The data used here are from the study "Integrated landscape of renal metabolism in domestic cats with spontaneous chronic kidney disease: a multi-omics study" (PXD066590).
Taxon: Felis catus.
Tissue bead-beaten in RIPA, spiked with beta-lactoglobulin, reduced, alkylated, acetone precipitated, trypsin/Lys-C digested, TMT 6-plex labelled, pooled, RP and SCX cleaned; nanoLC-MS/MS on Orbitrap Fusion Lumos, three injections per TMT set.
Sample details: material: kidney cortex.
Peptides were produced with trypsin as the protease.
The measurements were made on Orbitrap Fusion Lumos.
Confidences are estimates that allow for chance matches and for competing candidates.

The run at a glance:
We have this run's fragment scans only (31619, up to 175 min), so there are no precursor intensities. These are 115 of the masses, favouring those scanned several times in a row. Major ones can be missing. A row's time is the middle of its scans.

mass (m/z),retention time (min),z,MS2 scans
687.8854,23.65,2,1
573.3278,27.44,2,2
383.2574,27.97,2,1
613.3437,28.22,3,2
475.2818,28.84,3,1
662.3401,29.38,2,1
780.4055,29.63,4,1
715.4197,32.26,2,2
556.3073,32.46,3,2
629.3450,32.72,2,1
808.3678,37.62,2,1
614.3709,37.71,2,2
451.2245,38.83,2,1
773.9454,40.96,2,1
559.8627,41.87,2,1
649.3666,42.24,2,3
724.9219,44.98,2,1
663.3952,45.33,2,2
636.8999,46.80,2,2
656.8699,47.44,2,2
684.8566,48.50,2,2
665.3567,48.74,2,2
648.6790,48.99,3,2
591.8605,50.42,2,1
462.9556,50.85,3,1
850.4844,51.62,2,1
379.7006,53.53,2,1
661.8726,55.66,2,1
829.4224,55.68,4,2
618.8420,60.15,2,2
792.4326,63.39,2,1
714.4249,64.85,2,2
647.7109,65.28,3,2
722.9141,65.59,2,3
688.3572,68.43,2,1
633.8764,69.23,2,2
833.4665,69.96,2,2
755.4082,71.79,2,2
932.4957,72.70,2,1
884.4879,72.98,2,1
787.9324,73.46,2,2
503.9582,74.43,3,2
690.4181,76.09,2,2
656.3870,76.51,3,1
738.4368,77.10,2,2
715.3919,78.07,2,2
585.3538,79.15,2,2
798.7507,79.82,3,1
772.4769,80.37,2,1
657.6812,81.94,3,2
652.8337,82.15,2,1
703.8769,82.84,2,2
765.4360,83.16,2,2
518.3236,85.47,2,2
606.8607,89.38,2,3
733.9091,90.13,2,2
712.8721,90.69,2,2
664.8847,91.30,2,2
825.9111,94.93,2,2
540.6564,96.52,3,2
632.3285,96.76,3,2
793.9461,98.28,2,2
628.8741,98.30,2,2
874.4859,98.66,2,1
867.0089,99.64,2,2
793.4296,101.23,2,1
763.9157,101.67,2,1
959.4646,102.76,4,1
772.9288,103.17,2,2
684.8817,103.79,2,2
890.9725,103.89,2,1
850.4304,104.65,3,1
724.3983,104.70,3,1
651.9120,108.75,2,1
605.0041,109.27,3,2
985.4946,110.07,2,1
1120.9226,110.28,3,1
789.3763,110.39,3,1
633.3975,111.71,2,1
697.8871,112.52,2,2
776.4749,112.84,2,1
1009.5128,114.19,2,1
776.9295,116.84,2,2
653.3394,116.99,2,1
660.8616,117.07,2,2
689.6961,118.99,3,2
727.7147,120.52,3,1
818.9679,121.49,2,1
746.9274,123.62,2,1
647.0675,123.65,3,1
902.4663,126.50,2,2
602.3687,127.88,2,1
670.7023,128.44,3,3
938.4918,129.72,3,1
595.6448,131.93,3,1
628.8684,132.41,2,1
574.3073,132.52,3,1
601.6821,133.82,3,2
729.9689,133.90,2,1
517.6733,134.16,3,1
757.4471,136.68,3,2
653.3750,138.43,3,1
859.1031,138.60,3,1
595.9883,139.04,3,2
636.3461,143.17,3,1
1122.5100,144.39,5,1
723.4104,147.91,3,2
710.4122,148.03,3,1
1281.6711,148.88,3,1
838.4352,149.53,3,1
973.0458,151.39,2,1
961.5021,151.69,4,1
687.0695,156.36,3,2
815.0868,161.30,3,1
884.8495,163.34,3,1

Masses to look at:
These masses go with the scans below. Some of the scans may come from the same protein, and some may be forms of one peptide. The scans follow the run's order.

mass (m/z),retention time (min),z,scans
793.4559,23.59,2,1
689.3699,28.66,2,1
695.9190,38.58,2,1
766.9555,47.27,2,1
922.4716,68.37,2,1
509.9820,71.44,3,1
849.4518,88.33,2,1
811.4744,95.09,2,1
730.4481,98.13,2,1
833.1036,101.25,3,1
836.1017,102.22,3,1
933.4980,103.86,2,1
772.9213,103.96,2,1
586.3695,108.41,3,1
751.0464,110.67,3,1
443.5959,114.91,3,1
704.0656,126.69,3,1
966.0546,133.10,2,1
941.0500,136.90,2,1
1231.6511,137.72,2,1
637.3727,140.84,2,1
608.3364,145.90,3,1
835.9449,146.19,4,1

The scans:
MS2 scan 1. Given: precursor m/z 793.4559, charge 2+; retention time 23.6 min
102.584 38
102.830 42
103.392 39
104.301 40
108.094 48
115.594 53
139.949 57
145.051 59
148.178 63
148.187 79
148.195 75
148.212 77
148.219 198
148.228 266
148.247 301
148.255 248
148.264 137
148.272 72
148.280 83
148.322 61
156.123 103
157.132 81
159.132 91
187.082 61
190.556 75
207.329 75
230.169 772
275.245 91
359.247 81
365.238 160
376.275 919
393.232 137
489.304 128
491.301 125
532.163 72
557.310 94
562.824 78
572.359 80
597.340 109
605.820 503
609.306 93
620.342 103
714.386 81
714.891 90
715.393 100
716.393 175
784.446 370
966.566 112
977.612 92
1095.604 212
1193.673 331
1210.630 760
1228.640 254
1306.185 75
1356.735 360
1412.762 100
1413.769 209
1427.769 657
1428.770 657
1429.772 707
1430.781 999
Peak annotations: y1 376.275; y2 491.301; y3 620.342; y4^2 489.304; y6 1193.673; y6^2 597.340; b1 393.232; b3 609.306; b4 966.566; b5 1095.604; b6 1210.630; b6^2 605.820; y1-17 359.247; a1 365.238; precursor-18^2 784.446; cleaved tag 230.169
First choice: (tmt)-YSEK(tmt)EDK(tmt), 0.99
Protein: Tropomyosin 4 (TPM4, A0ABI7YWZ5)

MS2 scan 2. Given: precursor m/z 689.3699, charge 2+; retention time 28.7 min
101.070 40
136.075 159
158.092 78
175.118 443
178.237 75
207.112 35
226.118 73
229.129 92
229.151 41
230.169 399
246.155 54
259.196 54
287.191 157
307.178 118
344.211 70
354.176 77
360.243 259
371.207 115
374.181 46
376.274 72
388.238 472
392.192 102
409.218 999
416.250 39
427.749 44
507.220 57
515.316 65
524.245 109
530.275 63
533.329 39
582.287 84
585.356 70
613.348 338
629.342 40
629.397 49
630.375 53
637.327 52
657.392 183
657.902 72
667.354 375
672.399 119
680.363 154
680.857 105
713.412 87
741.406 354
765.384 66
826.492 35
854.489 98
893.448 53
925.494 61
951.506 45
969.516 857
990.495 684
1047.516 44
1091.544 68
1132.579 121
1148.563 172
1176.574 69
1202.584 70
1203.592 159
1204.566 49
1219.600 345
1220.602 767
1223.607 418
Peak annotations: y1 175.118; y2 246.155; y3 409.218; y4 524.245; y5 637.327; y6 765.384; y7 893.448; y8 990.495; y9 1091.544; b1 287.191; b2 388.238; b4 613.348; b5 741.406; b6 854.489; b7 969.516; b8 1132.579; y1-17 158.092; y2-17 229.129; y3-17 392.192; y4-17 507.220; b7-18 951.506; a1 259.196; a2 360.243; a4 585.356; a5 713.412; a6 826.492; precursor-18^2 680.363; precursor-17^2 680.857; internal PQ 226.118; internal PQQ 354.176; internal PQQID 582.287; Q immonium 101.070; Y immonium 136.075; cleaved tag 230.169
First choice: (tmt)-GTPQQIDYAR, 0.99
Protein: K Homology domain-containing protein (FUBP1, A0ABI7XGU4)

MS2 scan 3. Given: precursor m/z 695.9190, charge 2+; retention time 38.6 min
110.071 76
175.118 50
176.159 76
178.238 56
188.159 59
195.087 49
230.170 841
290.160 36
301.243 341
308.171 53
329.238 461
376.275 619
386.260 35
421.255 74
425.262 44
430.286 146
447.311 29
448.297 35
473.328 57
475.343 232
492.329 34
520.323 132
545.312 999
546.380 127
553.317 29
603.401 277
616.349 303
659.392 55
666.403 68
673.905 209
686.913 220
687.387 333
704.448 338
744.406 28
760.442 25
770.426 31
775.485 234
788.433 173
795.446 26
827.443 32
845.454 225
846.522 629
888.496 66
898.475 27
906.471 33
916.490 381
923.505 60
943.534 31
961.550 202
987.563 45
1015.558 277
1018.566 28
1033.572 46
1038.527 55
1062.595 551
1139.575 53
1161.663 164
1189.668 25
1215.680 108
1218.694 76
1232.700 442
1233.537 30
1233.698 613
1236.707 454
Peak annotations: y1 376.275; y2 475.343; y3 546.380; y4 603.401; y5 704.448; y6 775.485; y7 846.522; y8 961.550; y9 1062.595; b1 329.238; b2 430.286; b3 545.312; b4 616.349; b5 687.387; b6 788.433; b7 845.454; b8 916.490; b9 1015.558; y8-18 943.534; b6-18 770.426; b7-18 827.443; b8-18 898.475; a1 301.243; a5 659.392; a6 760.442; a8 888.496; a9 987.563; precursor-18^2 686.913; cleaved tag 230.170
First choice: (tmt)-VTDAATGAVK(tmt), 0.99
Protein: Very long-chain specific acyl-CoA dehydrogenase, mitochondrial (ACADVL, A0ABI7XMS7)

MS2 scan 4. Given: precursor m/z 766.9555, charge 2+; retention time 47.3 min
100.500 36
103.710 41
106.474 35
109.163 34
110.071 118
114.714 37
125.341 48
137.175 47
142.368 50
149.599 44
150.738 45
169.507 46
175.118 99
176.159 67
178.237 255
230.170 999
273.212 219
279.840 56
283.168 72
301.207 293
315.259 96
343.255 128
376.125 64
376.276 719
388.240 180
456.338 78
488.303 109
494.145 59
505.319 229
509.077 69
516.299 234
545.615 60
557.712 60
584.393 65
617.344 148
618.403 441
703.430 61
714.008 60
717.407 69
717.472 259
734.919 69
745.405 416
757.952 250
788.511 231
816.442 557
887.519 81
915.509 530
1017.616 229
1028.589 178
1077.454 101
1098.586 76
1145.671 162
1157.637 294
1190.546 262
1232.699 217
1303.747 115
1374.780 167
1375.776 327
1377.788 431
Peak annotations: y1 376.276; y2 505.319; y3 618.403; y4 717.472; y5 788.511; y7 1017.616; y9 1145.671; y10 1232.699; b1 301.207; b2 388.240; b4 516.299; b5 617.344; b6 745.405; b7 816.442; b8 915.509; b9 1028.589; b10 1157.637; a1 273.212; a4 488.303; a6 717.407; a8 887.519; precursor-18^2 757.952; cleaved tag 230.170
First choice: (tmt)-ASGATQAVLEK(tmt), 0.99
Protein: Very long-chain specific acyl-CoA dehydrogenase, mitochondrial (ACADVL, A0ABI7XMS7)

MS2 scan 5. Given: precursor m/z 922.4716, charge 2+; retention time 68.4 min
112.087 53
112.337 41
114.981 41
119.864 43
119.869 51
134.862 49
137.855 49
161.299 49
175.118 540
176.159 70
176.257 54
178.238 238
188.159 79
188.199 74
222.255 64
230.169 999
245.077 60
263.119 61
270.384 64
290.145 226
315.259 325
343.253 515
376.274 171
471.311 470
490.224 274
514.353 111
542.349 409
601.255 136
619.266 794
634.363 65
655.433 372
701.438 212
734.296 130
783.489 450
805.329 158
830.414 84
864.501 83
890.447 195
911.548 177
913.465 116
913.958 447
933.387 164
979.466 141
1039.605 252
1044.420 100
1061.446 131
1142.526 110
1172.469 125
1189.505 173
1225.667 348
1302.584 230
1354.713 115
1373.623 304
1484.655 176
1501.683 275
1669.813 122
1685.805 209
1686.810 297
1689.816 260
Peak annotations: y1 175.118; y2 290.145; y4 490.224; y5 619.266; y6 734.296; y7 805.329; y8 933.387; y9 1061.446; y10 1189.505; y11 1302.584; y12 1373.623; y13 1501.683; b1 343.253; b2 471.311; b3 542.349; b4 655.433; b5 783.489; b6 911.548; b7 1039.605; b9 1225.667; b10 1354.713; b13 1669.813; y5-18 601.255; y9-17 1044.420; y10-17 1172.469; y13-17 1484.655; a1 315.259; a3 514.353; precursor-18^2 913.465; precursor-17^2 913.958; internal DE 245.077; R-17 immonium 112.087; cleaved tag 230.169
First choice: (tmt)-IQALQQQADEAEDR, 0.99
Protein: Tropomyosin 4 (TPM4, A0ABI7YWZ5)

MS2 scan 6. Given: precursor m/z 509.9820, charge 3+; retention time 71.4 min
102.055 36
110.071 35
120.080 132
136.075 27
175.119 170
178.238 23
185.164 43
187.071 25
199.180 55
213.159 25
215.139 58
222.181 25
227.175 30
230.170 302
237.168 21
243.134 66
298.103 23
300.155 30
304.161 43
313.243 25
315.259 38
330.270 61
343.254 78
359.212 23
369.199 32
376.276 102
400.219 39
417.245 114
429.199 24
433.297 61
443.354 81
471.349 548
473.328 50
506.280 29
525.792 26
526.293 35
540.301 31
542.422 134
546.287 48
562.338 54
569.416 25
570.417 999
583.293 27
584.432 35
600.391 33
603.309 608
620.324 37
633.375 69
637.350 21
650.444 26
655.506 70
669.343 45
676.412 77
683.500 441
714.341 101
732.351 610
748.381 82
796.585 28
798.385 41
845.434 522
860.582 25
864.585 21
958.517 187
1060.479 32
Peak annotations: y1 175.119; y2 304.161; y3 417.245; y4 546.287; y5 603.309; y6 732.351; y7 845.434; y8 958.517; b2 471.349; b3 570.417; b4 683.500; b5 796.585; y3-17 400.219; y6-18 714.341; b2-18^2 227.175; a1 330.270; a2 443.354; a3 542.422; a4 655.506; internal LV-28 185.164; internal EG 187.071; internal LV 213.159; internal LE-28 215.139; internal LE 243.134; internal LEG 300.155; internal LEGE 429.199; E immonium 102.055; cleaved tag 230.170
First choice: K(tmt)LVILEGELER, 0.99
Protein: Tropomyosin 4 (TPM4, A0ABI7YWZ5)

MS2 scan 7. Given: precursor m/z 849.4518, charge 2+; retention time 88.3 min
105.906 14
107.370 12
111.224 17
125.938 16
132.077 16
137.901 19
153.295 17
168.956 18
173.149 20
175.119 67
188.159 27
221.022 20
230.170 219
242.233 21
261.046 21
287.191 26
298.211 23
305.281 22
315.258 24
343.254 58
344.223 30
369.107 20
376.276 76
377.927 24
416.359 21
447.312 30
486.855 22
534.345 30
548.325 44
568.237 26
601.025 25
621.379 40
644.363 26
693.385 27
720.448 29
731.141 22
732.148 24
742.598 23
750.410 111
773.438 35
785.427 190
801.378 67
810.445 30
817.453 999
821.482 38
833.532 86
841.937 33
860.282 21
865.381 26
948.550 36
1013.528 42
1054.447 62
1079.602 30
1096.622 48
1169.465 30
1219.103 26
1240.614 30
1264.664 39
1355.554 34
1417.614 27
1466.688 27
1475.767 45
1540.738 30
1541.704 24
Peak annotations: y1 376.276; y2 447.312; y3 534.345; y4 621.379; y5 720.448; y6 833.532; y7 948.550; y8 1079.602; y11 1264.664; b1 287.191; b7 865.381; b7-64 801.378; b9-64 1013.528; precursor-64^2 817.453; cleaved tag 230.170
First choice: (tmt)-GM(ox)GGAMDLVSSAK(tmt), 0.85
Protein: Succinyl-CoA:3-ketoacid-coenzyme A transferase (OXCT1, A0ABI7Z214)

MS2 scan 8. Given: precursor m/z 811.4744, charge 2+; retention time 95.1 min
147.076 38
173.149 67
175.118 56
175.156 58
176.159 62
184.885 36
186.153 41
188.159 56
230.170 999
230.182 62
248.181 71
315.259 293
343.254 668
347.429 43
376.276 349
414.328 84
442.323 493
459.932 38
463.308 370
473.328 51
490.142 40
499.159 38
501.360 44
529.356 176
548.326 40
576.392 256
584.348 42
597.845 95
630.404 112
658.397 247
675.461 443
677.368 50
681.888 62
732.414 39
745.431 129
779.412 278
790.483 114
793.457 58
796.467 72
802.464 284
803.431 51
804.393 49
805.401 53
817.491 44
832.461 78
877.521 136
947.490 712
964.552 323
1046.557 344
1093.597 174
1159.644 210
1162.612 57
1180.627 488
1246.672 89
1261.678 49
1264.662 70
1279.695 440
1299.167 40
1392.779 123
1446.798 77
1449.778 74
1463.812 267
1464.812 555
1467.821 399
Peak annotations: y1 376.276; y2 463.308; y3 576.392; y4 675.461; y5 790.483; y6 877.521; y7 964.552; y8 1093.597; y9 1180.627; y10 1279.695; b1 343.254; b2 442.323; b3 529.356; b4 658.397; b5 745.431; b6 832.461; b7 947.490; b8 1046.557; b9 1159.644; b10 1246.672; y9-18 1162.612; y10-18 1261.678; a1 315.259; a2 414.328; a3 501.360; a4 630.404; precursor-18^2 802.464; cleaved tag 230.170
First choice: (tmt)-LVSESSDVLSK(tmt), 0.99
Protein: Keratin, type II cytoskeletal 8 (KRT8, A0ABI8AMH6) (or a close relative)

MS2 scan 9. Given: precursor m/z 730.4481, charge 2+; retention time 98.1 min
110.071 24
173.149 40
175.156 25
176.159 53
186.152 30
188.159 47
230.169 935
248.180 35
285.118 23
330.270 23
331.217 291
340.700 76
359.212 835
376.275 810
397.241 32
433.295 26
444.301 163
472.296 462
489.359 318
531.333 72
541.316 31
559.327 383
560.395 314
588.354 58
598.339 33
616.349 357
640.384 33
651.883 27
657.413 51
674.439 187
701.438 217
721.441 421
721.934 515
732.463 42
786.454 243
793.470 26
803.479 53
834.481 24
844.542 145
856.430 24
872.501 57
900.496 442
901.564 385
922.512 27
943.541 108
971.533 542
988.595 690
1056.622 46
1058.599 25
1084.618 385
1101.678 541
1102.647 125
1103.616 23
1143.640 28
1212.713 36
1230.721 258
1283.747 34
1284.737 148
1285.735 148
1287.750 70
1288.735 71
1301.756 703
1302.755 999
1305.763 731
Peak annotations: y1 376.275; y2 489.359; y3 560.395; y4 674.439; y6 844.542; y7 901.564; y8 988.595; y9 1101.678; b1 359.212; b2 472.296; b3 559.327; b4 616.349; b6 786.454; b7 900.496; b8 971.533; b9 1084.618; y4-17 657.413; b3-18 541.316; b4-18 598.339; a1 331.217; a2 444.301; a3 531.333; a4 588.354; a7 872.501; a8 943.541; a9 1056.622; precursor-18^2 721.441; precursor-17^2 721.934; cleaved tag 230.169
First choice: (tmt)-ELSGLGNALK(tmt), 0.99
Protein: Very long-chain specific acyl-CoA dehydrogenase, mitochondrial (ACADVL, A0ABI7XMS7)

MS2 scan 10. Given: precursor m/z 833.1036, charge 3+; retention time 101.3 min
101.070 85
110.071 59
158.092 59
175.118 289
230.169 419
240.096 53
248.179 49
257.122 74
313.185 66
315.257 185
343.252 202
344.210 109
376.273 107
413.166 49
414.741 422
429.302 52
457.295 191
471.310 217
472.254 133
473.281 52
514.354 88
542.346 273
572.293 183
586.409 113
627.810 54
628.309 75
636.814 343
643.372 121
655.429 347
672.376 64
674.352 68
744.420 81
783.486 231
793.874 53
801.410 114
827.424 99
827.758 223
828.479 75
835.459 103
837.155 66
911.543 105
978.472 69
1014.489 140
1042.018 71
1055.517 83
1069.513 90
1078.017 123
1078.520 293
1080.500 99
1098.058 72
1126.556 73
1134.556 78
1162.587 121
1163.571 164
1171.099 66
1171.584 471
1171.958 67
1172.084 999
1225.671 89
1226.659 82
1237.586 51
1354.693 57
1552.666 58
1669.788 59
Compared with scan 5, the neutral mass is about 653.36 Da heavier. The peaks in common include scan 5's b1, b2, b3, b4, b5, b6, b9 and y1.
Peak annotations: y1 175.118; y4 473.281; y6 672.376; y7 828.479; y7^2 414.741; y8^2 472.254; y10^2 572.293; y11^2 636.814; y14^2 793.874; y17^2 978.472; y19^2 1078.017; b1 343.252; b2 471.310; b3 542.346; b4 655.429; b5 783.486; b6 911.543; b9 1225.671; b18^2 1098.058; y1-17 158.092; y9-17 1055.517; y10-17 1126.556; y11-18^2 627.810; y19-17^2 1069.513; a1 315.257; a3 514.354; precursor-17^3 827.424; internal QQ 257.122; internal QAL 313.185; Q immonium 101.070; cleaved tag 230.169; y11-18^2+i 628.309; precursor-17^3+i 827.758; y19^2+i 1078.520
First choice: (tmt)-IQALQQQADEAEDRAQGLQR, 0.99
Protein: Tropomyosin 4 (TPM4, A0ABI7YWZ5)

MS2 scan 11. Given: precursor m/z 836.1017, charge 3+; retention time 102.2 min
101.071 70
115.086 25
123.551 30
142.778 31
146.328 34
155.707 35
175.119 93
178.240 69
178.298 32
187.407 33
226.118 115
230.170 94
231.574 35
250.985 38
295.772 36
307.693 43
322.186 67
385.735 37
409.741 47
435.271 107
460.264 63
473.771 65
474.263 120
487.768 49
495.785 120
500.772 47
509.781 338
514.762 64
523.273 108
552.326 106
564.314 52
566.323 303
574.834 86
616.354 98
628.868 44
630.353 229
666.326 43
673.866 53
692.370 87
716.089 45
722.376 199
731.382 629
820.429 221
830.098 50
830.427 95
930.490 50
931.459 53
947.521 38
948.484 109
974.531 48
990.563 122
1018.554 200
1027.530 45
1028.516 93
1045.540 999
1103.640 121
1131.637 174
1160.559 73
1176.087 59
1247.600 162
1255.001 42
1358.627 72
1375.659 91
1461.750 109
Peak annotations: y1 175.119; y2 322.186; y3 435.271; y4 564.314; y5 692.370; y6 820.429; y7 948.484; y8 1045.540; y8^2 523.273; y9 1160.559; y10 1247.600; y11 1375.659; b3^2 307.693; b6 947.521; b6^2 474.263; b7 1018.554; b7^2 509.781; b8 1131.637; b8^2 566.323; b9^2 630.353; b10^2 673.866; b11 1461.750; b11^2 731.382; y7-17 931.459; y8-18 1027.530; y8-17 1028.516; y8-17^2 514.762; y11-17 1358.627; b6-17 930.490; b7-18^2 500.772; b11-18^2 722.376; a7 990.563; a8 1103.640; precursor-18^3 830.098; precursor-17^3 830.427; internal PQ 226.118; Q immonium 101.071; cleaved tag 230.170
First choice: (tmt)-VRETMTALQSDPQQQELFR, 0.99
Protein: Very long-chain specific acyl-CoA dehydrogenase, mitochondrial (ACADVL, A0ABI7XMS7)

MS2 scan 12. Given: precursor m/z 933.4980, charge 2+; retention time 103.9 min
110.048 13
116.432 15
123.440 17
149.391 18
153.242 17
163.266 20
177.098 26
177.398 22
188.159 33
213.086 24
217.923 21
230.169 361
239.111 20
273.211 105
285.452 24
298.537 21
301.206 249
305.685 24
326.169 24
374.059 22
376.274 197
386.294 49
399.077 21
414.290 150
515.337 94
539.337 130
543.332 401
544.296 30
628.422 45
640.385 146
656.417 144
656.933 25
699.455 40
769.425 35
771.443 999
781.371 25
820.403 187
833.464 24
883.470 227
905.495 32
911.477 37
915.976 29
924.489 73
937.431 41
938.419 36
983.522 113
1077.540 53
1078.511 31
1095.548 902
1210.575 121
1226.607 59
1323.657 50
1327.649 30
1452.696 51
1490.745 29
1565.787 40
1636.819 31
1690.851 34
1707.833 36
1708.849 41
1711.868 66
Peak annotations: y1 376.274; y2 539.337; y3 640.385; y4 769.425; y5 883.470; y7 1095.548; y8 1210.575; y9 1323.657; y10 1452.696; y11 1565.787; b1 301.206; b2 414.290; b3 543.332; b4 656.417; b5 771.443; b7 983.522; b9 1226.607; b10 1327.649; y7-18 1077.540; a1 273.211; a2 386.294; a3 515.337; a4 628.422; precursor-18^2 924.489; internal DP 213.086; internal LDP 326.169; cleaved tag 230.169
First choice: (tmt)-ALELDPDNETYK(tmt), 0.99
Protein: Small glutamine-rich tetratricopeptide repeat-containing protein alpha (SGTA, M3WN94)

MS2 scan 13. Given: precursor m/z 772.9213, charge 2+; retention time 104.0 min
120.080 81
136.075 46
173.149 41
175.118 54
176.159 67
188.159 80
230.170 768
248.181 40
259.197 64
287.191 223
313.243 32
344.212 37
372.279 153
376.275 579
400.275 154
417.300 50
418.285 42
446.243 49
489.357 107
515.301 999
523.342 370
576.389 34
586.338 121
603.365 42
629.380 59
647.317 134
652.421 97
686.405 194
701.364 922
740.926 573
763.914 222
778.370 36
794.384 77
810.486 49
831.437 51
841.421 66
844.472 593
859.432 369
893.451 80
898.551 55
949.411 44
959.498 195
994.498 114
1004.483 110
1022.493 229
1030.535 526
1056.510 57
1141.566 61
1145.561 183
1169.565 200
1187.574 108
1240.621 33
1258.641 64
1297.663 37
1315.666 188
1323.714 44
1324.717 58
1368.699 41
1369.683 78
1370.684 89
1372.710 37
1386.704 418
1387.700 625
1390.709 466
Peak annotations: y1 376.275; y2 523.342; y3 686.405; y5 844.472; y6 959.498; y7 1030.535; y8 1145.561; y9 1258.641; b1 287.191; b2 400.275; b3 515.301; b4 586.338; b5 701.364; b7 859.432; b8 1022.493; b9 1169.565; b7-18 841.421; b8-18 1004.483; a1 259.197; a2 372.279; a7 831.437; a8 994.498; a9 1141.566; precursor-18^2 763.914; F immonium 120.080; Y immonium 136.075; cleaved tag 230.170
First choice: (tmt)-GLDADASYFK(tmt), 0.99
Protein: Dehydrogenase/reductase 7 (DHRS7, A0ABI7ZD10)
Likely interfering peptide: (tmt)-NTSDFVYLK(tmt), charge 2, m/z 772.94; its peaks: y2 489.357; b4 647.317; y3 652.421; b5 794.384; b6 893.451; y5 898.551; b7 1056.510

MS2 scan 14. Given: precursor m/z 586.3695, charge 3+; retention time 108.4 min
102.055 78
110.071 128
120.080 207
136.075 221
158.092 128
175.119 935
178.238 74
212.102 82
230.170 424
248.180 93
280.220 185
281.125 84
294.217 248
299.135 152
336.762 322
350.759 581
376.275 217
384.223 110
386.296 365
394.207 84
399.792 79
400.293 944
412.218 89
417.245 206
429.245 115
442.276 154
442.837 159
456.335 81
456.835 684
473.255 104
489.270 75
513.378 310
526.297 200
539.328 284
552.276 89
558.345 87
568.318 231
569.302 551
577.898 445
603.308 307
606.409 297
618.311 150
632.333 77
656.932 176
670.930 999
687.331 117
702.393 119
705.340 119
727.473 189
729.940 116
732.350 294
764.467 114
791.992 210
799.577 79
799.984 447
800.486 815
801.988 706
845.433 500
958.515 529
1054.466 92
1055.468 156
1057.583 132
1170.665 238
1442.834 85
Relative to scan 6, this peptide measures about 229.16 Da heavier. Shared peaks include scan 6's y1, y3, y5, y6, y7 and y8. Shifted by that mass: scan 6's b3 to 799.577.
Peak annotations: y1 175.119; y3 417.245; y5 603.308; y6 732.350; y7 845.433; y8 958.515; y9 1057.583; y10 1170.665; b1^2 294.217; b2^2 350.759; b3 799.577; b3^2 400.293; b4^2 456.835; b5^2 513.378; b6^2 577.898; b7^2 606.409; b8^2 670.930; b9^2 727.473; b10^2 791.992; y1-17 158.092; E immonium 102.055; cleaved tag 230.170
First choice: (tmt)-K(tmt)LVILEGELER, 0.99
Protein: Tropomyosin 4 (TPM4, A0ABI7YWZ5)

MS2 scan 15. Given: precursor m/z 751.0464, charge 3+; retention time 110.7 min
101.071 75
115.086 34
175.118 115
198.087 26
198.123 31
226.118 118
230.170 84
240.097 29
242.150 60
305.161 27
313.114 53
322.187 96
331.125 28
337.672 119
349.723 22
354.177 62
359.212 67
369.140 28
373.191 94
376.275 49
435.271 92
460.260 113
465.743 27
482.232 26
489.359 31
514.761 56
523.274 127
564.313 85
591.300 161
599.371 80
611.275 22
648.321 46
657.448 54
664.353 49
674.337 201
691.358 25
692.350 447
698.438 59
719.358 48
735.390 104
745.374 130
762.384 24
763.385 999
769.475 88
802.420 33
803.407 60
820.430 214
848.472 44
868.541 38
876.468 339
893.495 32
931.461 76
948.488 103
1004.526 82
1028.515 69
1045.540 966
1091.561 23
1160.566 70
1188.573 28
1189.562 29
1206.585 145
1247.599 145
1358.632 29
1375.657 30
Relative to scan 11, this peptide measures about 255.17 Da lighter. The peaks in common include scan 11's y4, y6, y7, y8, y8^2, y9, y10 and y11. Shifted by that mass: scan 11's b6 to 692.350 (b4 here), b7 to 763.385 (b5 here), b8 to 876.468 (b6 here), b11 to 1206.585 (b9 here).
Peak annotations: y1 175.118; y2 322.187; y3 435.271; y4 564.313; y6 820.430; y7 948.488; y8 1045.540; y8^2 523.274; y9 1160.566; y10 1247.599; y11 1375.657; b1 359.212; b2 460.260; b3 591.300; b4 692.350; b5 763.385; b6 876.468; b7 1004.526; b8 1091.561; b9 1206.585; y2-17 305.161; y6-18 802.420; y6-17 803.407; y7-17 931.461; y7-18^2 465.743; y8-17 1028.515; y8-17^2 514.761; y11-17 1358.632; b4-18 674.337; b9-18 1188.573; b9-17 1189.562; a4 664.353; a5 735.390; a6 848.472; precursor-17^3 745.374; internal PQ-28 198.123; internal PQ 226.118; internal LQ 242.150; internal QSD-18 313.114; internal QSD 331.125; internal PQQ 354.177; internal PQQQ 482.232; internal PQQQE 611.275; Q immonium 101.071; cleaved tag 230.170
First choice: (tmt)-ETMTALQSDPQQQELFR, 0.99
Protein: Very long-chain specific acyl-CoA dehydrogenase, mitochondrial (ACADVL, A0ABI7XMS7)

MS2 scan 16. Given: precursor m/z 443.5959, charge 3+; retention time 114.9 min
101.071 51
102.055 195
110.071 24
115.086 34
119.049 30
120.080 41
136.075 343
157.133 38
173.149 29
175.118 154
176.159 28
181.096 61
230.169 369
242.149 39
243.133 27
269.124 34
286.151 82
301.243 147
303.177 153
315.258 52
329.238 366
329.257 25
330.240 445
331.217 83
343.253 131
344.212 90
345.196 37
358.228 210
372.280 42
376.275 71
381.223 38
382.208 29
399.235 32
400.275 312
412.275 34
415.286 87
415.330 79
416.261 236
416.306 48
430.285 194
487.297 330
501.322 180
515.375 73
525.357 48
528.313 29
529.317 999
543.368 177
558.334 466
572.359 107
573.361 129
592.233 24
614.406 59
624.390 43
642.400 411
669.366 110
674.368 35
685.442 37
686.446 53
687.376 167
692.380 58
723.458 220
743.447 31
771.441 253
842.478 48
Peak annotations: y1 175.118; y2 303.177; y3 416.261; y4 487.297; y5 558.334; y6 687.376; b1 329.238; b2 400.275; b3 529.317; b4 642.400; b5 771.441; b6 842.478; y2-17 286.151; y3-17 399.235; y6-18 669.366; b4-18 624.390; a1 301.243; a2 372.280; a3 501.322; a4 614.406; a5 743.447; internal LQ 242.149; internal EL 243.133; Q immonium 101.071; E immonium 102.055; cleaved tag 230.169
First choice: (tmt)-VAELEAALQR, 0.99
Protein: Keratin, type II cytoskeletal 8 (KRT8, A0ABI8AMH6) (or a close relative)

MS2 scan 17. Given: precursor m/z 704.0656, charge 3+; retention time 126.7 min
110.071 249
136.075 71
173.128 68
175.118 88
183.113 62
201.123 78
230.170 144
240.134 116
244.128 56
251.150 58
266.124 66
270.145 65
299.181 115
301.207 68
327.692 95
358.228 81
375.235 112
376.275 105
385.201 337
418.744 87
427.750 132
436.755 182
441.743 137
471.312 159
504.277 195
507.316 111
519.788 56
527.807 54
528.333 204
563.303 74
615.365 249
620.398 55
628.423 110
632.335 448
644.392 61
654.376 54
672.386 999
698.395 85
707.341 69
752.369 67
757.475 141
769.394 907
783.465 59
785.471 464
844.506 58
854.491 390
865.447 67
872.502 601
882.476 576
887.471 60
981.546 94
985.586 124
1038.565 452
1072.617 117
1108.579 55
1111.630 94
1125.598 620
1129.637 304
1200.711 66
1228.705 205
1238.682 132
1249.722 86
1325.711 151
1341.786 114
Peak annotations: y1 175.118; y3 375.235; y4 504.277; y5 632.335; y6 769.394; y6^2 385.201; y7 882.476; y7^2 441.743; y8 981.546; y9 1038.565; y9^2 519.788; y10 1125.598; y10^2 563.303; y11 1238.682; y12 1325.711; b1 301.207; b2 358.228; b3 471.312; b4 528.333; b5 615.365; b6 672.386; b7 785.471; b8 872.502; b9 985.586; b10 1072.617; b11 1129.637; b12 1228.705; b13 1341.786; y4-17^2 244.128; y6-17 752.369; y7-17 865.447; y10-17 1108.579; b6-18 654.376; b8-18 854.491; b11-18 1111.630; a6 644.392; a7 757.475; a8 844.506; a12 1200.711; precursor-17^3 698.395; internal LS-28 173.128; internal LS-18 183.113; internal LS 201.123; internal IH 251.150; internal HQ 266.124; H immonium 110.071; cleaved tag 230.170
First choice: (tmt)-AGLGSGLSLSGVIHQELSR, 0.99
Protein: Very long-chain specific acyl-CoA dehydrogenase, mitochondrial (ACADVL, A0ABI7XMS7)

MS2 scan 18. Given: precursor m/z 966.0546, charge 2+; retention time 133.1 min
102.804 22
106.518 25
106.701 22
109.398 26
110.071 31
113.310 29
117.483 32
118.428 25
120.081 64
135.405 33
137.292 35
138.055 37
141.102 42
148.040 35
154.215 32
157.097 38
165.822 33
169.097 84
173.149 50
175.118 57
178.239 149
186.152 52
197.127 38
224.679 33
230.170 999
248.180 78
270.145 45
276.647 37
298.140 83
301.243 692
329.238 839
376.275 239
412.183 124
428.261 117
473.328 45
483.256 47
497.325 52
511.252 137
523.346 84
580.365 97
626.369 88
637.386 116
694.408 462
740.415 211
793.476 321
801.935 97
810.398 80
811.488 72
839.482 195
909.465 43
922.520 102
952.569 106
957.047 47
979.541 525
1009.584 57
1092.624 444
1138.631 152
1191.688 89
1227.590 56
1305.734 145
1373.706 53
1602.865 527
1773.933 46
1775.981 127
Peak annotations: y1 376.275; y2 523.346; y3 580.365; y4 637.386; y5 694.408; y6 793.476; y7 922.520; y8 979.541; y9 1092.624; y10 1191.688; y11 1305.734; y14 1602.865; y14^2 801.935; b1 329.238; b3 497.325; b4 626.369; b5 740.415; b6 839.482; b7 952.569; b8 1009.584; b9 1138.631; a1 301.243; a6 811.488; precursor-18^2 957.047; internal PA-28 141.102; internal VG 157.097; internal PA 169.097; internal PAE 298.140; internal PAEN 412.183; internal PAENV 511.252; F immonium 120.081; cleaved tag 230.170
First choice: (tmt)-VPAENVLGEVGGGFK(tmt), 0.99
Protein: Very long-chain specific acyl-CoA dehydrogenase, mitochondrial (ACADVL, A0ABI7XMS7)

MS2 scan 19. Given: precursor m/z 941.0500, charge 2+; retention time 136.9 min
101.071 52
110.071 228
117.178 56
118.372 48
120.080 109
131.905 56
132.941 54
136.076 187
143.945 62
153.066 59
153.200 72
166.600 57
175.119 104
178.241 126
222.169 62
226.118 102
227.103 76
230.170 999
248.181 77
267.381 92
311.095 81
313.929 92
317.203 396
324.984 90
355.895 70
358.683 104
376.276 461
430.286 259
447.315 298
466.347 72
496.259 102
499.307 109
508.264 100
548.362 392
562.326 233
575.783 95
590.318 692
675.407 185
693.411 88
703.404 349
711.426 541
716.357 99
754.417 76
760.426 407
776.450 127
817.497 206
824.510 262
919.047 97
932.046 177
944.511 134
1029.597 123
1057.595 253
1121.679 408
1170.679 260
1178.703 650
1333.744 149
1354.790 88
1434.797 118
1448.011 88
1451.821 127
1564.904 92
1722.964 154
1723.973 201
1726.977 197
Peak annotations: y1 376.276; y2 447.315; y3 548.362; y4 711.426; y5 824.510; y8 1121.679; y9 1178.703; y11 1451.821; y12 1564.904; b1 317.203; b2 430.286; b3 590.318; b4 703.404; b5 760.426; b7 944.511; b8 1057.595; b9 1170.679; b10 1333.744; b11 1434.797; y4-18 693.411; a3 562.326; a4 675.407; a8 1029.597; precursor-18^2 932.046; Y immonium 136.076; cleaved tag 230.170
First choice: (tmt)-SLC(cam)LGPSLIYTAK(tmt), 0.99
Protein: Succinate dehydrogenase cytochrome b560 subunit, mitochondrial (SDHC, A0ABI7XSM6)

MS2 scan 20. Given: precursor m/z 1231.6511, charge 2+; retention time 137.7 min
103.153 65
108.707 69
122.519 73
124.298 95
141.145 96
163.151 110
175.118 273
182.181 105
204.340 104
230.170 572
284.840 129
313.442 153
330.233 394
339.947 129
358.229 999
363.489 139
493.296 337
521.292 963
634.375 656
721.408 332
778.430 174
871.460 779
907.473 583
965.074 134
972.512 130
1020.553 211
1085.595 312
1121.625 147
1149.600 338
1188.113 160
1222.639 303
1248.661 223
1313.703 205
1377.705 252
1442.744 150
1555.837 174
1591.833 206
Peak annotations: y1 175.118; y8 871.460; y9 972.512; y10 1085.595; y12 1313.703; y13 1442.744; y14 1555.837; b1 358.229; b2 521.292; b3 634.375; b4 721.408; b5 778.430; b6 907.473; b7 1020.553; b8 1149.600; b9 1248.661; b10 1377.705; b12 1591.833; a1 330.233; a2 493.296; precursor-18^2 1222.639; cleaved tag 230.170
First choice: (tmt)-QYLSGELEVELTPQGTLAER, 0.99
Protein: Succinyl-CoA:3-ketoacid-coenzyme A transferase (OXCT1, A0ABI7Z214)

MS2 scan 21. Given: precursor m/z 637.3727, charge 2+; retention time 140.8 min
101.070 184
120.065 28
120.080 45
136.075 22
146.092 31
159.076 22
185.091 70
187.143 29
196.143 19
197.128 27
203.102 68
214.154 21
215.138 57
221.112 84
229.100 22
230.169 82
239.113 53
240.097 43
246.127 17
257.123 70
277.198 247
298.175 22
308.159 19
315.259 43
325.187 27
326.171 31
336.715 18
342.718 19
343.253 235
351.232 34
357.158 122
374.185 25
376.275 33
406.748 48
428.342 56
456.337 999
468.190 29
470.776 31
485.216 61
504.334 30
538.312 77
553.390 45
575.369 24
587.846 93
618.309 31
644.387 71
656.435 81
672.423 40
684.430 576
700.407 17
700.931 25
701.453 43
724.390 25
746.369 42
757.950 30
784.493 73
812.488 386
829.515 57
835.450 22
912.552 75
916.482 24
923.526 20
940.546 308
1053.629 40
Peak annotations: y1 120.065; y2 221.112; b1 343.253; b2 456.337; b3 553.390; b4 684.430; b5 812.488; b6 940.546; b7 1053.629; y2-18 203.102; b6-17 923.526; a1 315.259; a2 428.342; a4 656.435; a5 784.493; a6 912.552; internal IT-28 187.143; internal IT-18 197.128; internal IT 215.138; internal PM 229.100; internal QQ 257.123; internal PMQ 357.158; internal PMQQ 485.216; Q immonium 101.070; cleaved tag 230.169
First choice: (tmt)-LIPMQQITT, 0.99
Protein: Succinyl-CoA:3-ketoacid-coenzyme A transferase (OXCT1, A0ABI7Z214)

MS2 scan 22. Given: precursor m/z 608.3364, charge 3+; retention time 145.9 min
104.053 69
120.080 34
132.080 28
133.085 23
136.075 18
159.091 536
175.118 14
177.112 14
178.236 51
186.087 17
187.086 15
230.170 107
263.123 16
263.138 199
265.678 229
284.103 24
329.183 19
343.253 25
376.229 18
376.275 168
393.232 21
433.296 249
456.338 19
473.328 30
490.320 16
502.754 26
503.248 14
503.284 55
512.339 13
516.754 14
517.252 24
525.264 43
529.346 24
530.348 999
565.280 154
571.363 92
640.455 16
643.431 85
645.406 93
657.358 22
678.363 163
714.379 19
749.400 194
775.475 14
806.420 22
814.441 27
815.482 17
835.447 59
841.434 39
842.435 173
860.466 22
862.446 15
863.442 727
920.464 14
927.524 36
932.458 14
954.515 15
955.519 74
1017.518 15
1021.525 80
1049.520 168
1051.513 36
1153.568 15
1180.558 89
Peak annotations: y1 376.275; y2 433.296; y3 530.348; y3^2 265.678; y4 643.431; b1 393.232; b3 565.280; b4 678.363; b5 749.400; b6 863.442; b7 1049.520; b8 1180.558; y3-18 512.339; a6 835.447; a7 1021.525; internal AN 186.087; M immonium 104.053; Y immonium 136.075; W immonium 159.091; cleaved tag 230.170
First choice: (tmt)-YGDLANWMIPGK(tmt), 0.99
Protein: Succinyl-CoA:3-ketoacid-coenzyme A transferase (OXCT1, A0ABI7Z214)

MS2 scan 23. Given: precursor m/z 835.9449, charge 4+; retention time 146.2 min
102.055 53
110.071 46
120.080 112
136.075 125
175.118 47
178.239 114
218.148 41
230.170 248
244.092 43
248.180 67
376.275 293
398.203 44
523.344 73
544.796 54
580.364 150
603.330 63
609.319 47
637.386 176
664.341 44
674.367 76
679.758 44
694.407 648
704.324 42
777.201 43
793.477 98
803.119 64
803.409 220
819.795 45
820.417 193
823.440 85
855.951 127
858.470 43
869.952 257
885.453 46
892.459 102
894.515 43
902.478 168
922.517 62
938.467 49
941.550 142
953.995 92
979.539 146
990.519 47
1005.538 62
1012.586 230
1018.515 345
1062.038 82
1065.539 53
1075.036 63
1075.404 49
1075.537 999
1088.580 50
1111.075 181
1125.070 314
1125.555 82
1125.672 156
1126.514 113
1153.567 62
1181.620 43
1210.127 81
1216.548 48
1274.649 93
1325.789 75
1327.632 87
Compared with scan 18, this peptide measures about 1409.66 Da heavier. Shared peaks include that scan's y1, y2, y3, y4, y5, y6, y7 and y8.
Peak annotations: y1 376.275; y2 523.344; y3 580.364; y4 637.386; y5 694.407; y6 793.477; y7 922.517; y8 979.539; b4 603.330; b5 674.367; b6 803.409; b7 902.478; b8 1065.539; b10 1327.632; b13^2 820.417; b14^2 869.952; b16^2 953.995; b17^2 1018.515; b18^2 1075.537; b19^2 1125.070; b20^2 1181.620; b21^2 1210.127; b22^2 1274.649; b7-17 885.453; internal EN 244.092; E immonium 102.055; F immonium 120.080; Y immonium 136.075; cleaved tag 230.170
First choice: (tmt)-ASNTAEVYFDGVRVPAENVLGEVGGGFK(tmt), 0.99
Protein: Very long-chain specific acyl-CoA dehydrogenase, mitochondrial (ACADVL, A0ABI7XMS7)

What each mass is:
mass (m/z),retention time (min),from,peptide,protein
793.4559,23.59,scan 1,(tmt)-YSEK(tmt)EDK(tmt),TPM4
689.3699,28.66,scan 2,(tmt)-GTPQQIDYAR,FUBP1
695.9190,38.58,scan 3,(tmt)-VTDAATGAVK(tmt),ACADVL
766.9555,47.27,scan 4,(tmt)-ASGATQAVLEK(tmt),ACADVL
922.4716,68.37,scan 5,(tmt)-IQALQQQADEAEDR,TPM4
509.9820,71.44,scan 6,K(tmt)LVILEGELER,TPM4
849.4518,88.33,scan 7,(tmt)-GM(ox)GGAMDLVSSAK(tmt),OXCT1
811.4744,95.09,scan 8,(tmt)-LVSESSDVLSK(tmt),KRT8 (or a close relative)
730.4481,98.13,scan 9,(tmt)-ELSGLGNALK(tmt),ACADVL
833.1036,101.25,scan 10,(tmt)-IQALQQQADEAEDRAQGLQR,TPM4
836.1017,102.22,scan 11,(tmt)-VRETMTALQSDPQQQELFR,ACADVL
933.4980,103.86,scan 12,(tmt)-ALELDPDNETYK(tmt),SGTA
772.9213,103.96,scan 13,(tmt)-GLDADASYFK(tmt),DHRS7
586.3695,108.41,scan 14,(tmt)-K(tmt)LVILEGELER,TPM4
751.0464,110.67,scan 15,(tmt)-ETMTALQSDPQQQELFR,ACADVL
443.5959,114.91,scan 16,(tmt)-VAELEAALQR,KRT8 (or a close relative)
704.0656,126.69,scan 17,(tmt)-AGLGSGLSLSGVIHQELSR,ACADVL
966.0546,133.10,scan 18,(tmt)-VPAENVLGEVGGGFK(tmt),ACADVL
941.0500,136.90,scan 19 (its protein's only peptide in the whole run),(tmt)-SLC(cam)LGPSLIYTAK(tmt),SDHC (rests on one peptide)
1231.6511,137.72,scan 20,(tmt)-QYLSGELEVELTPQGTLAER,OXCT1
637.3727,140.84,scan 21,(tmt)-LIPMQQITT,OXCT1
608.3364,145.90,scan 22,(tmt)-YGDLANWMIPGK(tmt),OXCT1
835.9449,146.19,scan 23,(tmt)-ASNTAEVYFDGVRVPAENVLGEVGGGFK(tmt),ACADVL

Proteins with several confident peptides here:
- Scans 1, 5, 6, 10 and 14: 4 peptides of Tropomyosin 4 (TPM4, A0ABI7YWZ5). These scans cover residues 14-33, 132-142 and 178-184 of its 248 residues.
- Scans 3, 4, 9, 11, 15, 17, 18 and 23: 8 peptides of Very long-chain specific acyl-CoA dehydrogenase, mitochondrial (ACADVL, A0ABI7XMS7). These scans cover residues 41-51, 267-276, 304-331, 483-492, 513-531 and 614-632 of its 655 residues.
- Scans 7, 20, 21 and 22: 4 peptides of Succinyl-CoA:3-ketoacid-coenzyme A transferase (OXCT1, A0ABI7Z214). These scans cover residues 125-144, 407-418, 422-434 and 512-520 of its 520 residues.
- Scans 8 and 16: 2 peptides of Keratin, type II cytoskeletal 8 (KRT8, A0ABI8AMH6). These scans cover residues 398-407 and 518-528 of its 528 residues.